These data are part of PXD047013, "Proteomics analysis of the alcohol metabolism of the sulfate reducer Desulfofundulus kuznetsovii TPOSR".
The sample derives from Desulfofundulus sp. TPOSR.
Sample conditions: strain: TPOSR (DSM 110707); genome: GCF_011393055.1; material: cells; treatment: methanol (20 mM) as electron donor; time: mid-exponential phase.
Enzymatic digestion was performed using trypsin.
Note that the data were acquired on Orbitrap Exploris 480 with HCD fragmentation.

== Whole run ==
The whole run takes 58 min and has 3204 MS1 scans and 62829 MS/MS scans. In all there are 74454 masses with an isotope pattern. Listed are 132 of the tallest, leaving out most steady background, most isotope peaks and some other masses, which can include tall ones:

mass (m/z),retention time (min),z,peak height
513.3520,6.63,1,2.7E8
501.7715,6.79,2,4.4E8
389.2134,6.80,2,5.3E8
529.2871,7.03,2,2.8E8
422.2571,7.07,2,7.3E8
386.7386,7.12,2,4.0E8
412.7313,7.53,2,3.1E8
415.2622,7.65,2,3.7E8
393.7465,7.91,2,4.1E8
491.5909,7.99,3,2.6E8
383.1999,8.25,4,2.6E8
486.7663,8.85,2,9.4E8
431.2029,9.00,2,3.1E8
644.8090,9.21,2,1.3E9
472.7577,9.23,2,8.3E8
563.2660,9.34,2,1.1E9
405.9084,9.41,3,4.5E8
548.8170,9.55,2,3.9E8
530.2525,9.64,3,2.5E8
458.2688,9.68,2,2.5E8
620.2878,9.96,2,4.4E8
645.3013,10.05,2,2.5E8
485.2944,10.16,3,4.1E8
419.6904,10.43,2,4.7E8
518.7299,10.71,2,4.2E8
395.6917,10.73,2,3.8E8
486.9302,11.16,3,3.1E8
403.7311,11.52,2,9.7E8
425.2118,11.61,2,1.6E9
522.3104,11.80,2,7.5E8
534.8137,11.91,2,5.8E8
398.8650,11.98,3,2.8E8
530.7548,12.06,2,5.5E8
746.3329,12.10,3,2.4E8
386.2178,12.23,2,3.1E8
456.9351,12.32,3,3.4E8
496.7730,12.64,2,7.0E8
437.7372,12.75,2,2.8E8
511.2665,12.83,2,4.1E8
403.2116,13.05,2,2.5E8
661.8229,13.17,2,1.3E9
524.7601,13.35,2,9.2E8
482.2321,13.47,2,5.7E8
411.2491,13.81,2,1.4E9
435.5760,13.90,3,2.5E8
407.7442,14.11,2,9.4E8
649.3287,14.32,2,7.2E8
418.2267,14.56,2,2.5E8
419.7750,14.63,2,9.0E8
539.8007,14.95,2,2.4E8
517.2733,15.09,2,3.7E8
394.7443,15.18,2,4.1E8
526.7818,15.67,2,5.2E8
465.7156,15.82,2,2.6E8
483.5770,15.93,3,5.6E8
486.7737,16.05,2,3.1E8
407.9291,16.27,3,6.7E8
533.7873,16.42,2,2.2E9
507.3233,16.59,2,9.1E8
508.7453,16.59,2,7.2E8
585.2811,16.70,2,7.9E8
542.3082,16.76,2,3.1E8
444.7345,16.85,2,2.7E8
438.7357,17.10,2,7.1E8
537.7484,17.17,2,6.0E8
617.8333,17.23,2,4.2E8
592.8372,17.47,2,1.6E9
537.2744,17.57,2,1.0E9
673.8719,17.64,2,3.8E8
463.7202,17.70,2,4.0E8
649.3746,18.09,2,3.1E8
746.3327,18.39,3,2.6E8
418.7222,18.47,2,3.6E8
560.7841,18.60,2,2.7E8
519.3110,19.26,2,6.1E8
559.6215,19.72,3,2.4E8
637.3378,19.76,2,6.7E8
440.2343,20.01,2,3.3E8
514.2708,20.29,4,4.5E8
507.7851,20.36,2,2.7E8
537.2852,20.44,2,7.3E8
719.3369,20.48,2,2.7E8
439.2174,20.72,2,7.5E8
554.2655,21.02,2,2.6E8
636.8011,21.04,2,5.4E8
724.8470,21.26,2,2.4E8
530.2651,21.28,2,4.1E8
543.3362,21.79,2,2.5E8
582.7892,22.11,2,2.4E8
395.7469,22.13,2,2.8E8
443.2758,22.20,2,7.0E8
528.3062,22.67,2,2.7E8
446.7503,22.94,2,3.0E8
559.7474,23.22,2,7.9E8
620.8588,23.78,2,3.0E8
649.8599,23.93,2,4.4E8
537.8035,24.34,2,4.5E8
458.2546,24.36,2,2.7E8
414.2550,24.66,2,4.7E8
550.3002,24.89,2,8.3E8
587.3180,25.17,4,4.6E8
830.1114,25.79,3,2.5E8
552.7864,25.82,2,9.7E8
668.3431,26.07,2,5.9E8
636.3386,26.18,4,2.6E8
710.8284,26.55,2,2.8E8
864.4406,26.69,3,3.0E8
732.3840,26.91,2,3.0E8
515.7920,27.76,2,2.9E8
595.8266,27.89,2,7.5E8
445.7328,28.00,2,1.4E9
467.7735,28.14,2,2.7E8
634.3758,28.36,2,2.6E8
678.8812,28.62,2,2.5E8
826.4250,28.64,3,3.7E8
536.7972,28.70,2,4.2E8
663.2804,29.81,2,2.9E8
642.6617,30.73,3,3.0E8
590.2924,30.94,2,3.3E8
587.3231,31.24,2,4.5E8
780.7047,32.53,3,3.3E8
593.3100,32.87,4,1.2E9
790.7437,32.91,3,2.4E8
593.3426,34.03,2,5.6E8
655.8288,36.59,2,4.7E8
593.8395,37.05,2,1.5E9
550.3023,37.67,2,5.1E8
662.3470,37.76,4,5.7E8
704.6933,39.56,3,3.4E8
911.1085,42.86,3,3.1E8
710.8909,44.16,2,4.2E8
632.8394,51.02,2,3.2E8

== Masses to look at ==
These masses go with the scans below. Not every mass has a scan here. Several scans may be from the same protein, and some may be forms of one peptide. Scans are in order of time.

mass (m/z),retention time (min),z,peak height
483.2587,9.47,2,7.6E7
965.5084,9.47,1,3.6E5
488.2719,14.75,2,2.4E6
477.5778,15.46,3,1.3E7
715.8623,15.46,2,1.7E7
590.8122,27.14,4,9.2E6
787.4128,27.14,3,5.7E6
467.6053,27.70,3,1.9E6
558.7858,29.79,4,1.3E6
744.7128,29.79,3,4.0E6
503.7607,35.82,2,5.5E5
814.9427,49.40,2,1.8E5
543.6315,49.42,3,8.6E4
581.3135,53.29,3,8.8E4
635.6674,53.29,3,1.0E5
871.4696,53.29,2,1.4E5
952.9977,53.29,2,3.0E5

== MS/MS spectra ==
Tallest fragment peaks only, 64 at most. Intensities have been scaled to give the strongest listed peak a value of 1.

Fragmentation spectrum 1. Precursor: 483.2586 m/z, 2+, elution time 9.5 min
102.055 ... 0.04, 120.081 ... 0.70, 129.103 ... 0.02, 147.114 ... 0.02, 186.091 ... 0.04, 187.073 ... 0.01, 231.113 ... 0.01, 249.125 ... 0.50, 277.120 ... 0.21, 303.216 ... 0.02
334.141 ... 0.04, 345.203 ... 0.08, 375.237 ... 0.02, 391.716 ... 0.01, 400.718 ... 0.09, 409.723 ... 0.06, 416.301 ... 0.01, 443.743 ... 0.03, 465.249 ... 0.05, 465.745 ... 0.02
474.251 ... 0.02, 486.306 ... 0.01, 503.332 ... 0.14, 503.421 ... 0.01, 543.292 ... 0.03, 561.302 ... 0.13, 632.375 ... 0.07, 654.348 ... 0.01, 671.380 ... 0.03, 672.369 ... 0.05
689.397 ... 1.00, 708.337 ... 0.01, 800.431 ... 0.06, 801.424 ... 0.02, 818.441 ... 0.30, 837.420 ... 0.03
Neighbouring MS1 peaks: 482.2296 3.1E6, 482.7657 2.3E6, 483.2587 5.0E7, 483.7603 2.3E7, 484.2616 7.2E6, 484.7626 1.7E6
Suggested sequence: FEGESIRK (near certain, 99%)
Fragment annotation: 102.055 [imm(E)], 120.081 [imm(F)], 129.103 [y1-H2O], 147.114 [y1], 187.073 [internal-EG], 249.125 [a2], 277.120 [b2], 303.216 [y2], 334.141 [b3], 345.203 [y6++], 400.718 [y7-H2O++], 409.723 [y7++], 416.301 [y3], 474.251 [precursor-H2O++], 486.306 [y4-NH3], 503.332 [y4], 632.375 [y5], 672.369 [y6-NH3], 689.397 [y6], 800.431 [y7-H2O], 818.441 [y7]

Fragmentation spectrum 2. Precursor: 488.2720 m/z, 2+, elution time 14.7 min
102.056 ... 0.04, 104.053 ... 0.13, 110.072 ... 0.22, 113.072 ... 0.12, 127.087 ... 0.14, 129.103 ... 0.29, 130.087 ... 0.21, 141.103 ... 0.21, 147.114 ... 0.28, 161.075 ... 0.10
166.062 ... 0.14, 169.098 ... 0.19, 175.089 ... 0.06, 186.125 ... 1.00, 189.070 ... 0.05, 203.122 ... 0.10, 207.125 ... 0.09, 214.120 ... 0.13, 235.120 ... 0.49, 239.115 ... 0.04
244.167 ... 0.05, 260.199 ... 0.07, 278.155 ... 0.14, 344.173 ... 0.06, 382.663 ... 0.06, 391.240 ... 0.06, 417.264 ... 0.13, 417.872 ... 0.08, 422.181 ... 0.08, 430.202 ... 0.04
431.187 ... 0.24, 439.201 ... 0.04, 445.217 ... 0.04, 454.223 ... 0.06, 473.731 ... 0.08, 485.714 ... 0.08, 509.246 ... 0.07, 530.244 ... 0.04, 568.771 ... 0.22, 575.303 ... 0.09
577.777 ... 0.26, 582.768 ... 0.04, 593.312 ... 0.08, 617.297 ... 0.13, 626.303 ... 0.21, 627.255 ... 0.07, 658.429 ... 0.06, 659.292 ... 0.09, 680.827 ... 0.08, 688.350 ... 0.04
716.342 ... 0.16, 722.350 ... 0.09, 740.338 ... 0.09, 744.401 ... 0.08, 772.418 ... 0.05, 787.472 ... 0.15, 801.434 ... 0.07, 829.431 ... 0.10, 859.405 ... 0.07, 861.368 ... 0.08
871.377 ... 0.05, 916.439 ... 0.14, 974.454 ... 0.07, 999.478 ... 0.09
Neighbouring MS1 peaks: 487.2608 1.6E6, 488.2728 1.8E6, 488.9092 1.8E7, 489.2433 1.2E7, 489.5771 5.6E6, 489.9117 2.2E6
Suggested sequence: GMELREIK (near certain, 98%)
Fragment annotation: 102.056 [imm(E)], 104.053 [imm(M)], 129.103 [y1-H2O], 130.087 [y1-NH3], 147.114 [y1], 161.075 [a2], 189.070 [b2], 260.199 [y2], 658.429 [y5], 688.350 [a6], 716.342 [b6], 787.472 [y6], 801.434 [a7], 829.431 [b7]

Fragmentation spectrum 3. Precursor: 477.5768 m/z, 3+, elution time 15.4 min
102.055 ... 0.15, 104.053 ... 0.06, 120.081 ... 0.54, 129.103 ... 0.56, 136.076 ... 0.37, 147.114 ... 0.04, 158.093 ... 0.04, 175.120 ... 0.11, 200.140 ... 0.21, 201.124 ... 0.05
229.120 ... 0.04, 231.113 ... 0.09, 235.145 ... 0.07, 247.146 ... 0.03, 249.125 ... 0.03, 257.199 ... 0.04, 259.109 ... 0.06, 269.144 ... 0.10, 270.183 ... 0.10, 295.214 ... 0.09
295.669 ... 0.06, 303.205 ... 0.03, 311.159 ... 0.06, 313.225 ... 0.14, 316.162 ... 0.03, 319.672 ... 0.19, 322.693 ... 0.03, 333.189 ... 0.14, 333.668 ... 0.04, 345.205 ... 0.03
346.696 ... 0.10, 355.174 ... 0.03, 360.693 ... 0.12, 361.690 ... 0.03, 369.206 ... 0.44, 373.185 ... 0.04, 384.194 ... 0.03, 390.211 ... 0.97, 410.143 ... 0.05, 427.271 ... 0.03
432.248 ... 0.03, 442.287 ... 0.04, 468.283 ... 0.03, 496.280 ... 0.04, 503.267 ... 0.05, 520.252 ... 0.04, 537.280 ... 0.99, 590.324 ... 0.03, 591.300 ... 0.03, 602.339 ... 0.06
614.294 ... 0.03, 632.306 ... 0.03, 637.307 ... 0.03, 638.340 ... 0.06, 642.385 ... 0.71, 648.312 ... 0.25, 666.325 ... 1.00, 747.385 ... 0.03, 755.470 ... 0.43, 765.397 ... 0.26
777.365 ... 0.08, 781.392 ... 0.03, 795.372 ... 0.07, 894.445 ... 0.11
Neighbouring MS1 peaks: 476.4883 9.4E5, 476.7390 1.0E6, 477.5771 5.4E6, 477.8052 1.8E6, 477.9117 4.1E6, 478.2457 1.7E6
Suggested sequence: KKDMYVEFGGTR (near certain, 99%)
Fragment annotation: 102.055 [imm(E)], 104.053 [imm(M)], 120.081 [imm(F)], 129.103 [b2++], 136.076 [imm(Y)], 158.093 [y1-NH3], 175.120 [y1], 201.124 [internal-VE-CO], 229.120 [internal-VE], 257.199 [b2], 269.144 [y5++], 316.162 [y3-NH3], 333.189 [y3], 333.668 [b5++], 373.185 [y4-NH3], 390.211 [y4], 410.143 [internal-DMY], 503.267 [b4], 520.252 [y5-NH3], 537.280 [y5], 638.340 [a5], 666.325 [b5], 747.385 [b6-H2O], 765.397 [b6], 894.445 [b7]

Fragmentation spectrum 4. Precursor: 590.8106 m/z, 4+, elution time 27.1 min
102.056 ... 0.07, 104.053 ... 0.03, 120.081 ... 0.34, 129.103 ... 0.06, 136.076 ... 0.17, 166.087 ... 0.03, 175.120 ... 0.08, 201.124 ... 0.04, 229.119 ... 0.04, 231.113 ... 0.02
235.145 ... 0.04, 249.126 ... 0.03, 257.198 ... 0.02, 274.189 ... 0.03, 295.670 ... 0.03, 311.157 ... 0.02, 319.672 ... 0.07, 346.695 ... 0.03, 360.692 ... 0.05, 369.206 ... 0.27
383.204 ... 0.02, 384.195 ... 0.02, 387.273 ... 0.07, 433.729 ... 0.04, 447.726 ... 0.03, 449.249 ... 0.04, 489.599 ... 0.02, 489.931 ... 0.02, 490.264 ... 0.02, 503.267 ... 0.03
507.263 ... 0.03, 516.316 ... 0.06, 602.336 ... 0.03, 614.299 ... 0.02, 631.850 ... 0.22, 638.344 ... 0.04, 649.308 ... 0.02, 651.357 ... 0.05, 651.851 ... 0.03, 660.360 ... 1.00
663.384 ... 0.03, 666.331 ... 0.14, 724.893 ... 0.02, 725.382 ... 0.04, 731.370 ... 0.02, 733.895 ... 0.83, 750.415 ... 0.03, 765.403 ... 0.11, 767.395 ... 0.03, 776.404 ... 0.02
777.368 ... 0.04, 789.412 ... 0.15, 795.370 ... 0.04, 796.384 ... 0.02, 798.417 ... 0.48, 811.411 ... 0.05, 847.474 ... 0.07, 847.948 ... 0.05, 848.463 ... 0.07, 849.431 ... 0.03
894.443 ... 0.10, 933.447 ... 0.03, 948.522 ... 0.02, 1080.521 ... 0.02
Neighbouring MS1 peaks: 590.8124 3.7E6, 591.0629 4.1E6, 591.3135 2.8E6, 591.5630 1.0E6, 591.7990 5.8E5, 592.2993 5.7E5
Relative to scan 3, this peptide measures about 929.50 Da heavier. Shared peaks include scan 3's b2, b2++, b4, b5, b6, b7 and y1. Moved by the same mass, divided by the ion's charge: that scan's y5++ to 733.895 (y13++ here).
Suggested sequence: KKDMYVEFGGTRTPSFELVR (near certain, 99%)
Fragment annotation: 102.056 [imm(E)], 104.053 [imm(M)], 120.081 [imm(F)], 129.103 [b2++], 136.076 [imm(Y)], 175.120 [y1], 201.124 [internal-VE-CO], 229.119 [internal-VE], 257.198 [b2], 274.189 [y2], 383.204 [b6++], 387.273 [y3], 447.726 [b7++], 489.599 [y13+++], 489.931 [y13+++ isotope], 490.264 [y13+++ 2nd isotope], 503.267 [b4], 516.316 [y4], 631.850 [y11++], 649.308 [b5-NH3], 651.357 [y12-H2O++], 651.851 [y12-NH3++], 660.360 [y12++], 663.384 [y5], 666.331 [b5], 724.893 [y13-H2O++], 725.382 [y13-NH3++], 733.895 [y13++], 750.415 [y6], 765.403 [b6], 789.412 [y14-H2O++], 798.417 [y14++], 847.474 [y7], 847.948 [y15++], 849.431 [b15++], 894.443 [b7], 948.522 [y8], 1080.521 [b9-H2O]

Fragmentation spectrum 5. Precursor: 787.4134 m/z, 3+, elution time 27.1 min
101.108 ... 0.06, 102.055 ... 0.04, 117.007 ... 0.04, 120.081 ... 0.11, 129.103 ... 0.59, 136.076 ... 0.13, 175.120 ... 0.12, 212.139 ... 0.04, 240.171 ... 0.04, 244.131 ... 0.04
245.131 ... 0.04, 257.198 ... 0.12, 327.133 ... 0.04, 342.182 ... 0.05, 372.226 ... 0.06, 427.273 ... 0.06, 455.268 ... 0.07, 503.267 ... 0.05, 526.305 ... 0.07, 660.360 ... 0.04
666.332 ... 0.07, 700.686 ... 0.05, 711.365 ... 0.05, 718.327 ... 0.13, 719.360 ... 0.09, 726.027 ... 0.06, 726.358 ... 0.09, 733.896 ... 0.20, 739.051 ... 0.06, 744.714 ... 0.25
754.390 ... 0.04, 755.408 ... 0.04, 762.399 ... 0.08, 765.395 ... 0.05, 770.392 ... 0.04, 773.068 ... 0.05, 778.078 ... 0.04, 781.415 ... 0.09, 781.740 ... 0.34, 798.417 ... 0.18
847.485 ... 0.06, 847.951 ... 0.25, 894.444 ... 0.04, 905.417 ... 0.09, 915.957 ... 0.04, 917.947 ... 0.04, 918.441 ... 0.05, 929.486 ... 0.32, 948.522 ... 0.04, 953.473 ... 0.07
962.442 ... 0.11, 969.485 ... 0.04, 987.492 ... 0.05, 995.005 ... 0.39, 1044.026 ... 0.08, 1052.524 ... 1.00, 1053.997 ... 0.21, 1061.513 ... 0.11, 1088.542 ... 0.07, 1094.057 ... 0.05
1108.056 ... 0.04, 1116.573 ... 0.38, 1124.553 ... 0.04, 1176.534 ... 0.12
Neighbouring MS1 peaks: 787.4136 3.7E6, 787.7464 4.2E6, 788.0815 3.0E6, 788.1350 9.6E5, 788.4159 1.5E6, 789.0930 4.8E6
Same neutral mass as scan 4, at another charge and at about the same time. The peaks in common include scan 4's b6, b7, y1, y8, y12++, y13++, y14++ and y15++.
Suggested sequence: KKDMYVEFGGTRTPSFELVR (near certain, 99%)
Fragment annotation: 101.108 [a1], 102.055 [imm(E)], 120.081 [imm(F)], 129.103 [b2++], 136.076 [imm(Y)], 175.120 [y1], 240.171 [b2-NH3], 244.131 [internal-KD], 257.198 [b2], 372.226 [b3], 503.267 [b4], 660.360 [y12++], 666.332 [b5], 733.896 [y13++], 744.714 [y19+++], 765.395 [b6], 781.415 [precursor-H2O+++], 781.740 [precursor-NH3+++], 798.417 [y14++], 847.951 [y15++], 894.444 [b7], 929.486 [y16++], 948.522 [y8], 995.005 [y17++], 1044.026 [b18++], 1052.524 [y18++], 1108.056 [y19-NH3++], 1116.573 [y19++]

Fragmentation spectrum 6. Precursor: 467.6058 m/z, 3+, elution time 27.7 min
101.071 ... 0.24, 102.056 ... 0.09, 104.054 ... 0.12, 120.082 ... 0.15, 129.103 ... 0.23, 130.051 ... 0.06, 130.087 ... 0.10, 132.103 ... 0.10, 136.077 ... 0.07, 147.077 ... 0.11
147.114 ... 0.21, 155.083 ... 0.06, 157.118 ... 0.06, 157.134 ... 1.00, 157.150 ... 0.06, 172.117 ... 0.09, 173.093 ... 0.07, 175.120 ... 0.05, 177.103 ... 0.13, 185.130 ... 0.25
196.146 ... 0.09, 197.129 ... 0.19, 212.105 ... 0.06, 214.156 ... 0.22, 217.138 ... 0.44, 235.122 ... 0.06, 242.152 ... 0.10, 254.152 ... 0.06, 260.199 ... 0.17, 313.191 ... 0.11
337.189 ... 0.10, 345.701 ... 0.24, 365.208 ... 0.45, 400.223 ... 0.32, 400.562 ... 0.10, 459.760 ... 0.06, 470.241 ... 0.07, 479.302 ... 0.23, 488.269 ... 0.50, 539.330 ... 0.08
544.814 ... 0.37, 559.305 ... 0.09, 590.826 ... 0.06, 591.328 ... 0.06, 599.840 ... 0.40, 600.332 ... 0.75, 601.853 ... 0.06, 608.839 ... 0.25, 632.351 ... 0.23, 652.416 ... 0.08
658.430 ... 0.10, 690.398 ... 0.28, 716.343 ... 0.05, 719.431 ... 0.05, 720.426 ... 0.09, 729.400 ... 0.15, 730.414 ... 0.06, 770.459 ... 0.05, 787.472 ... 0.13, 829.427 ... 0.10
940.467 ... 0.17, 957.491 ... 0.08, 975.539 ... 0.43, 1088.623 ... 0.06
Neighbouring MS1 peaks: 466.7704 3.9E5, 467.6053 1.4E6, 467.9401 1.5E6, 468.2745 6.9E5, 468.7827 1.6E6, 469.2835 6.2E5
Relative to scan 2, this peptide measures about 425.27 Da heavier. Recurring here: that scan's y1, y2, y5 and y6.
Suggested sequence: AIQLGMELREIK (near certain, 99%)
Fragment annotation: 101.071 [imm(Q)], 102.056 [imm(E)], 104.054 [imm(M)], 129.103 [y1-H2O], 130.087 [y1-NH3], 147.114 [y1], 157.134 [a2], 185.130 [b2], 214.156 [internal-IQ-CO], 242.152 [internal-IQ], 260.199 [y2], 313.191 [b3], 459.760 [y7++], 488.269 [y8++], 544.814 [y9++], 599.840 [y10-H2O++], 600.332 [y10-NH3++], 608.839 [y10++], 658.430 [y5], 787.472 [y6], 975.539 [y8], 1088.623 [y9]

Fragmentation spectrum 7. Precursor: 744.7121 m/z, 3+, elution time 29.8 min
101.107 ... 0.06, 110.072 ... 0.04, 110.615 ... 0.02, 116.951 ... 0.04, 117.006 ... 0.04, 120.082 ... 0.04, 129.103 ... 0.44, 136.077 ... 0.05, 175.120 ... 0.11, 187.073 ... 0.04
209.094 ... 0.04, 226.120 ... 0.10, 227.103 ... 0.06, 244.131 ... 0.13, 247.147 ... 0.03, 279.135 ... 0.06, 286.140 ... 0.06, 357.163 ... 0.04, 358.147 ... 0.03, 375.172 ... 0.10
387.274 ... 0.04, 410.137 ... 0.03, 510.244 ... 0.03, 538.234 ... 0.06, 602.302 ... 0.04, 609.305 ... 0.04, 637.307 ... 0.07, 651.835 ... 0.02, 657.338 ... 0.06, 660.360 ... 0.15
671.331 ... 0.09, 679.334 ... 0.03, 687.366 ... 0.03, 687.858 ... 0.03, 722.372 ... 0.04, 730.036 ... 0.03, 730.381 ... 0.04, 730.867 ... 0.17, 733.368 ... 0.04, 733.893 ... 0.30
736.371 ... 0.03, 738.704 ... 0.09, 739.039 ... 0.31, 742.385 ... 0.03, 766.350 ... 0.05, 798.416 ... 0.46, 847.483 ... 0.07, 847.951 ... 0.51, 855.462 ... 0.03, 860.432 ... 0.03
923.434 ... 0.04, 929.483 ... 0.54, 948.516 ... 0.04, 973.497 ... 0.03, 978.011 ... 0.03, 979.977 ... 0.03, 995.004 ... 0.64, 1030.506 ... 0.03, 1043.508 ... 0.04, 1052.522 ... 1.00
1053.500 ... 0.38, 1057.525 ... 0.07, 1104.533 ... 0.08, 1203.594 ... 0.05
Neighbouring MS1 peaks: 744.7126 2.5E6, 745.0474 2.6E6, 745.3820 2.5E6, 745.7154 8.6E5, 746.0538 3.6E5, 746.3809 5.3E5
Compared with scan 4, the neutral mass is about 128.10 Da lighter. The peaks in common include that scan's y1, y3, y7, y8, y12++, y13++, y14++ and y15++. Shifted by that mass: scan 4's b4 to 375.172 (b3 here), b5 to 538.234 (b4 here), b6 to 637.307 (b5 here), b7 to 766.350 (b6 here).
Suggested sequence: KDMYVEFGGTRTPSFELVR (near certain, 99%)
Fragment annotation: 101.107 [a1], 120.082 [imm(F)], 136.077 [imm(Y)], 175.120 [y1], 226.120 [b2-H2O], 227.103 [b2-NH3], 244.131 [b2], 286.140 [internal-TPS], 357.163 [b3-H2O], 358.147 [b3-NH3], 375.172 [b3], 387.274 [y3], 410.137 [internal-DMY], 510.244 [a4], 538.234 [b4], 637.307 [b5], 660.360 [y12++], 733.893 [y13++], 738.704 [precursor-H2O+++], 739.039 [precursor-NH3+++], 766.350 [b6], 798.416 [y14++], 847.483 [y7], 847.951 [y15++], 923.434 [b16++], 929.483 [y16++], 948.516 [y8], 979.977 [b17++], 995.004 [y17++], 1043.508 [y18-H2O++], 1052.522 [y18++]

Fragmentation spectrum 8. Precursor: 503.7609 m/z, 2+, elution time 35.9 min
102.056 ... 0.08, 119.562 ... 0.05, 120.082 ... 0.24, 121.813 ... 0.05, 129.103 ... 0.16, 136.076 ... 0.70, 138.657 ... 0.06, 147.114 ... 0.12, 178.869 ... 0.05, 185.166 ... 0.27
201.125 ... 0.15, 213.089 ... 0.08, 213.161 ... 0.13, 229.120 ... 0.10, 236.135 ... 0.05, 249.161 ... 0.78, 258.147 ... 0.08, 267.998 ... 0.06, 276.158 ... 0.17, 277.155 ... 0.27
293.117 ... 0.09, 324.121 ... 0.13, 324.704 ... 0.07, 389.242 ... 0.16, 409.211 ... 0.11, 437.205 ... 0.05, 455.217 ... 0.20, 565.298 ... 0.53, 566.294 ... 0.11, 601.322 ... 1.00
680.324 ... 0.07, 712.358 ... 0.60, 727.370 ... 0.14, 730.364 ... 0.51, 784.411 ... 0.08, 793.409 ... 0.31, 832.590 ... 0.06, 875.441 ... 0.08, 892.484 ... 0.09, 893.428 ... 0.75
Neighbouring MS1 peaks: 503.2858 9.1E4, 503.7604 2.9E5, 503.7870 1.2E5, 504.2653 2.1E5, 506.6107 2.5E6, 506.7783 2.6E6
Suggested sequence: IYEPDLEK (near certain, 99%)
Fragment annotation: 102.056 [imm(E)], 129.103 [y1-H2O], 136.076 [imm(Y)], 147.114 [y1], 201.125 [internal-DL-CO], 213.089 [internal-PD], 229.120 [internal-DL], 249.161 [a2], 258.147 [y2-H2O], 276.158 [y2], 277.155 [b2], 293.117 [internal-YE], 389.242 [y3], 455.217 [internal-EPDL], 601.322 [y5], 712.358 [y6-H2O], 730.364 [y6], 893.428 [y7]

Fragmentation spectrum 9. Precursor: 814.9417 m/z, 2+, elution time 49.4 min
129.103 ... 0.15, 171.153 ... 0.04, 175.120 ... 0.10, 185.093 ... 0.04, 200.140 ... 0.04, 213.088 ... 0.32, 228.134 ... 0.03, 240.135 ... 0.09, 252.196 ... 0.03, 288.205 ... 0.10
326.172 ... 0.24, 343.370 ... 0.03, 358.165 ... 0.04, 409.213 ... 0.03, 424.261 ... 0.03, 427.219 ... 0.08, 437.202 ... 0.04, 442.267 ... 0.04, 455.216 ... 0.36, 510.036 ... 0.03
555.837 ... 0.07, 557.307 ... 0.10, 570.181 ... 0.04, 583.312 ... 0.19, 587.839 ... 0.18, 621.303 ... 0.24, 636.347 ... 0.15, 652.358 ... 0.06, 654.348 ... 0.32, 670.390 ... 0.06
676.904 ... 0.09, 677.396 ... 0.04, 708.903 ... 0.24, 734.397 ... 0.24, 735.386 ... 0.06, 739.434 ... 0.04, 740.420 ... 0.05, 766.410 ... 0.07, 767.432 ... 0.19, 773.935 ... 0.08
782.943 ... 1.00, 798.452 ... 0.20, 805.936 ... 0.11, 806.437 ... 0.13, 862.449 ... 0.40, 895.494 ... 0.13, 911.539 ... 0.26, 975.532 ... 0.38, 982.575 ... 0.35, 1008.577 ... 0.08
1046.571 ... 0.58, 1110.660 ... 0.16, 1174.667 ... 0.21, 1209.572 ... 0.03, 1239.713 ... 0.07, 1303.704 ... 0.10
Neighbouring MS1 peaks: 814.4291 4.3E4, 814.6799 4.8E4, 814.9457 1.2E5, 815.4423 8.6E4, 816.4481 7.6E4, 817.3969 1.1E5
Suggested sequence: PDLEKAIQLGM[Oxidation]ELR (near certain, 99%)
Fragment annotation: 175.120 [y1], 185.093 [a2], 200.140 [internal-KA], 213.088 [b2], 288.205 [y2], 326.172 [b3], 358.165 [internal-DLE], 427.219 [a4], 437.202 [b4-H2O], 442.267 [internal-LEKA], 455.216 [b4], 555.837 [y10-CH4SO++], 557.307 [y5-CH4SO], 583.312 [b5], 587.839 [y10++], 621.303 [y5], 652.358 [y11++], 654.348 [b6], 670.390 [y6-CH4SO], 676.904 [y12-CH4SO++], 708.903 [y12++], 734.397 [y6], 739.434 [a7], 766.410 [y13++], 767.432 [b7], 782.943 [precursor-CH4SO++], 798.452 [y7-CH4SO], 805.936 [precursor-H2O++], 806.437 [precursor-H2O++ isotope], 862.449 [y7], 895.494 [b8], 911.539 [y8-CH4SO], 975.532 [y8], 982.575 [y9-CH4SO], 1008.577 [b9], 1046.571 [y9], 1174.667 [y10], 1239.713 [y11-CH4SO], 1303.704 [y11]

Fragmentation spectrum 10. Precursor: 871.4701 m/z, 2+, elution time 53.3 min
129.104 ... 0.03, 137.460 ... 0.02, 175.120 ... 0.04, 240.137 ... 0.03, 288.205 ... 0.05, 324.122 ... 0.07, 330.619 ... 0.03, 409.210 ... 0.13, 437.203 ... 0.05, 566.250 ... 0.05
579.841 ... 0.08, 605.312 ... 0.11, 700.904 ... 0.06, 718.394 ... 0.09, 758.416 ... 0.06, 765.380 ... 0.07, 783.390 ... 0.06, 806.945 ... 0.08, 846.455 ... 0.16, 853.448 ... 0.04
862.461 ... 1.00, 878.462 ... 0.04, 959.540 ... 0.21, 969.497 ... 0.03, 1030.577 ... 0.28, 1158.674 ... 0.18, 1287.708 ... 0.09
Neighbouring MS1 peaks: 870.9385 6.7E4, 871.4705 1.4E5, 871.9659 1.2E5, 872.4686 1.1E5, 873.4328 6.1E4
Against scan 9, this peptide measures about 113.06 Da heavier. Shared peaks include scan 9's y1 and y2. Shifted by that mass: that scan's y10 to 1287.708 (y11 here).
Suggested sequence: EPDLEKAIQLGMELR (near certain, 99%)
Fragment annotation: 175.120 [y1], 288.205 [y2], 324.122 [b3-H2O], 437.203 [b4-H2O], 566.250 [b5-H2O], 579.841 [y10++], 605.312 [y5], 700.904 [y12++], 718.394 [y6], 758.416 [y13++], 765.380 [b7-H2O], 783.390 [b7], 806.945 [y14++], 846.455 [y7], 862.461 [precursor-H2O++], 878.462 [b8-H2O], 959.540 [y8], 1030.577 [y9], 1158.674 [y10], 1287.708 [y11]

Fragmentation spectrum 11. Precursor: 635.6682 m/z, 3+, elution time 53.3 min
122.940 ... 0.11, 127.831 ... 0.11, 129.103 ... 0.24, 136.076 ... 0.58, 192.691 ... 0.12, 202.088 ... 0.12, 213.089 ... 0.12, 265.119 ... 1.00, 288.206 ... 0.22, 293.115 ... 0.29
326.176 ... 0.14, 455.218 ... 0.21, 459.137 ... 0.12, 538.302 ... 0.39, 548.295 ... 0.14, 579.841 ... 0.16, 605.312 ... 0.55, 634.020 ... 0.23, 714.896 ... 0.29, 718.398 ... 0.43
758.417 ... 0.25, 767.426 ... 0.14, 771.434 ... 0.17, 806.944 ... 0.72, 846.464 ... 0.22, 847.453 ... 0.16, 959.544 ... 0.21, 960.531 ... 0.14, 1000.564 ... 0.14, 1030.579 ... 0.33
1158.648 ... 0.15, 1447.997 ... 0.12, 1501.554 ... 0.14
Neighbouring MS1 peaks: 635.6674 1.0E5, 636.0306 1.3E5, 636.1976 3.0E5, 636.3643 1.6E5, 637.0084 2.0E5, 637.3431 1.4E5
Relative to scan 10, the neutral mass is about 163.06 Da heavier. The two peak together, so the shorter may have broken off the longer in the ion source. The peaks in common include scan 10's y5, y6, y7, y8, y9, y10++, y13++ and y14++.
Suggested sequence: YEPDLEKAIQLGMELR (near certain, 99%)
Fragment annotation: 136.076 [imm(Y)], 213.089 [internal-PD], 265.119 [a2], 288.206 [y2], 293.115 [b2], 326.176 [internal-PDL], 455.218 [internal-EPDL], 538.302 [y14+++], 548.295 [y4], 579.841 [y10++], 605.312 [y5], 718.398 [y6], 758.417 [y13++], 806.944 [y14++], 846.464 [y7], 959.544 [y8], 1030.579 [y9]

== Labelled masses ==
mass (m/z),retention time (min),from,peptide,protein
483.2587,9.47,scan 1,FEGESIRK,CO-methylating acetyl-CoA synthase (A0A1M6DN89)
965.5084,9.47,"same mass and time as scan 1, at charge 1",FEGESIRK,CO-methylating acetyl-CoA synthase (A0A1M6DN89)
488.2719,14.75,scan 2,GMELREIK,CO-methylating acetyl-CoA synthase (A0A1M6DN89)
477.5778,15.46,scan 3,KKDMYVEFGGTR,CO-methylating acetyl-CoA synthase (A0A1M6DN89)
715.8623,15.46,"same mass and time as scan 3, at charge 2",KKDMYVEFGGTR,CO-methylating acetyl-CoA synthase (A0A1M6DN89)
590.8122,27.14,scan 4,KKDMYVEFGGTRTPSFELVR,CO-methylating acetyl-CoA synthase (A0A1M6DN89)
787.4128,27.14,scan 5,KKDMYVEFGGTRTPSFELVR,CO-methylating acetyl-CoA synthase (A0A1M6DN89)
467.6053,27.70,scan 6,AIQLGMELREIK,CO-methylating acetyl-CoA synthase (A0A1M6DN89)
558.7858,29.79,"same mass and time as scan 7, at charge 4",KDMYVEFGGTRTPSFELVR,CO-methylating acetyl-CoA synthase (A0A1M6DN89)
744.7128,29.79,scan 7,KDMYVEFGGTRTPSFELVR,CO-methylating acetyl-CoA synthase (A0A1M6DN89)
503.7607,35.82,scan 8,IYEPDLEK,CO-methylating acetyl-CoA synthase (A0A1M6DN89)
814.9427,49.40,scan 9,PDLEKAIQLGM[Oxidation]ELR,CO-methylating acetyl-CoA synthase (A0A1M6DN89)
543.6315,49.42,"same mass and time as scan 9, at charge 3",PDLEKAIQLGM[Oxidation]ELR,CO-methylating acetyl-CoA synthase (A0A1M6DN89)
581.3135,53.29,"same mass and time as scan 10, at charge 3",EPDLEKAIQLGMELR,CO-methylating acetyl-CoA synthase (A0A1M6DN89)
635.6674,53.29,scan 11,YEPDLEKAIQLGMELR,CO-methylating acetyl-CoA synthase (A0A1M6DN89)
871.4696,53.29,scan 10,EPDLEKAIQLGMELR,CO-methylating acetyl-CoA synthase (A0A1M6DN89)
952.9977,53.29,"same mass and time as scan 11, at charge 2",YEPDLEKAIQLGMELR,CO-methylating acetyl-CoA synthase (A0A1M6DN89)

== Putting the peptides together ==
- Scans 1, 2, 3, 4, 5, 6, 7, 8, 9, 10 and 11: 10 peptides of CO-methylating acetyl-CoA synthase (SAMN02745219_00980, A0A1M6DN89, Desulfofundulus thermosubterraneus). These scans cover residues 296-315 and 331-357 of its 732 residues.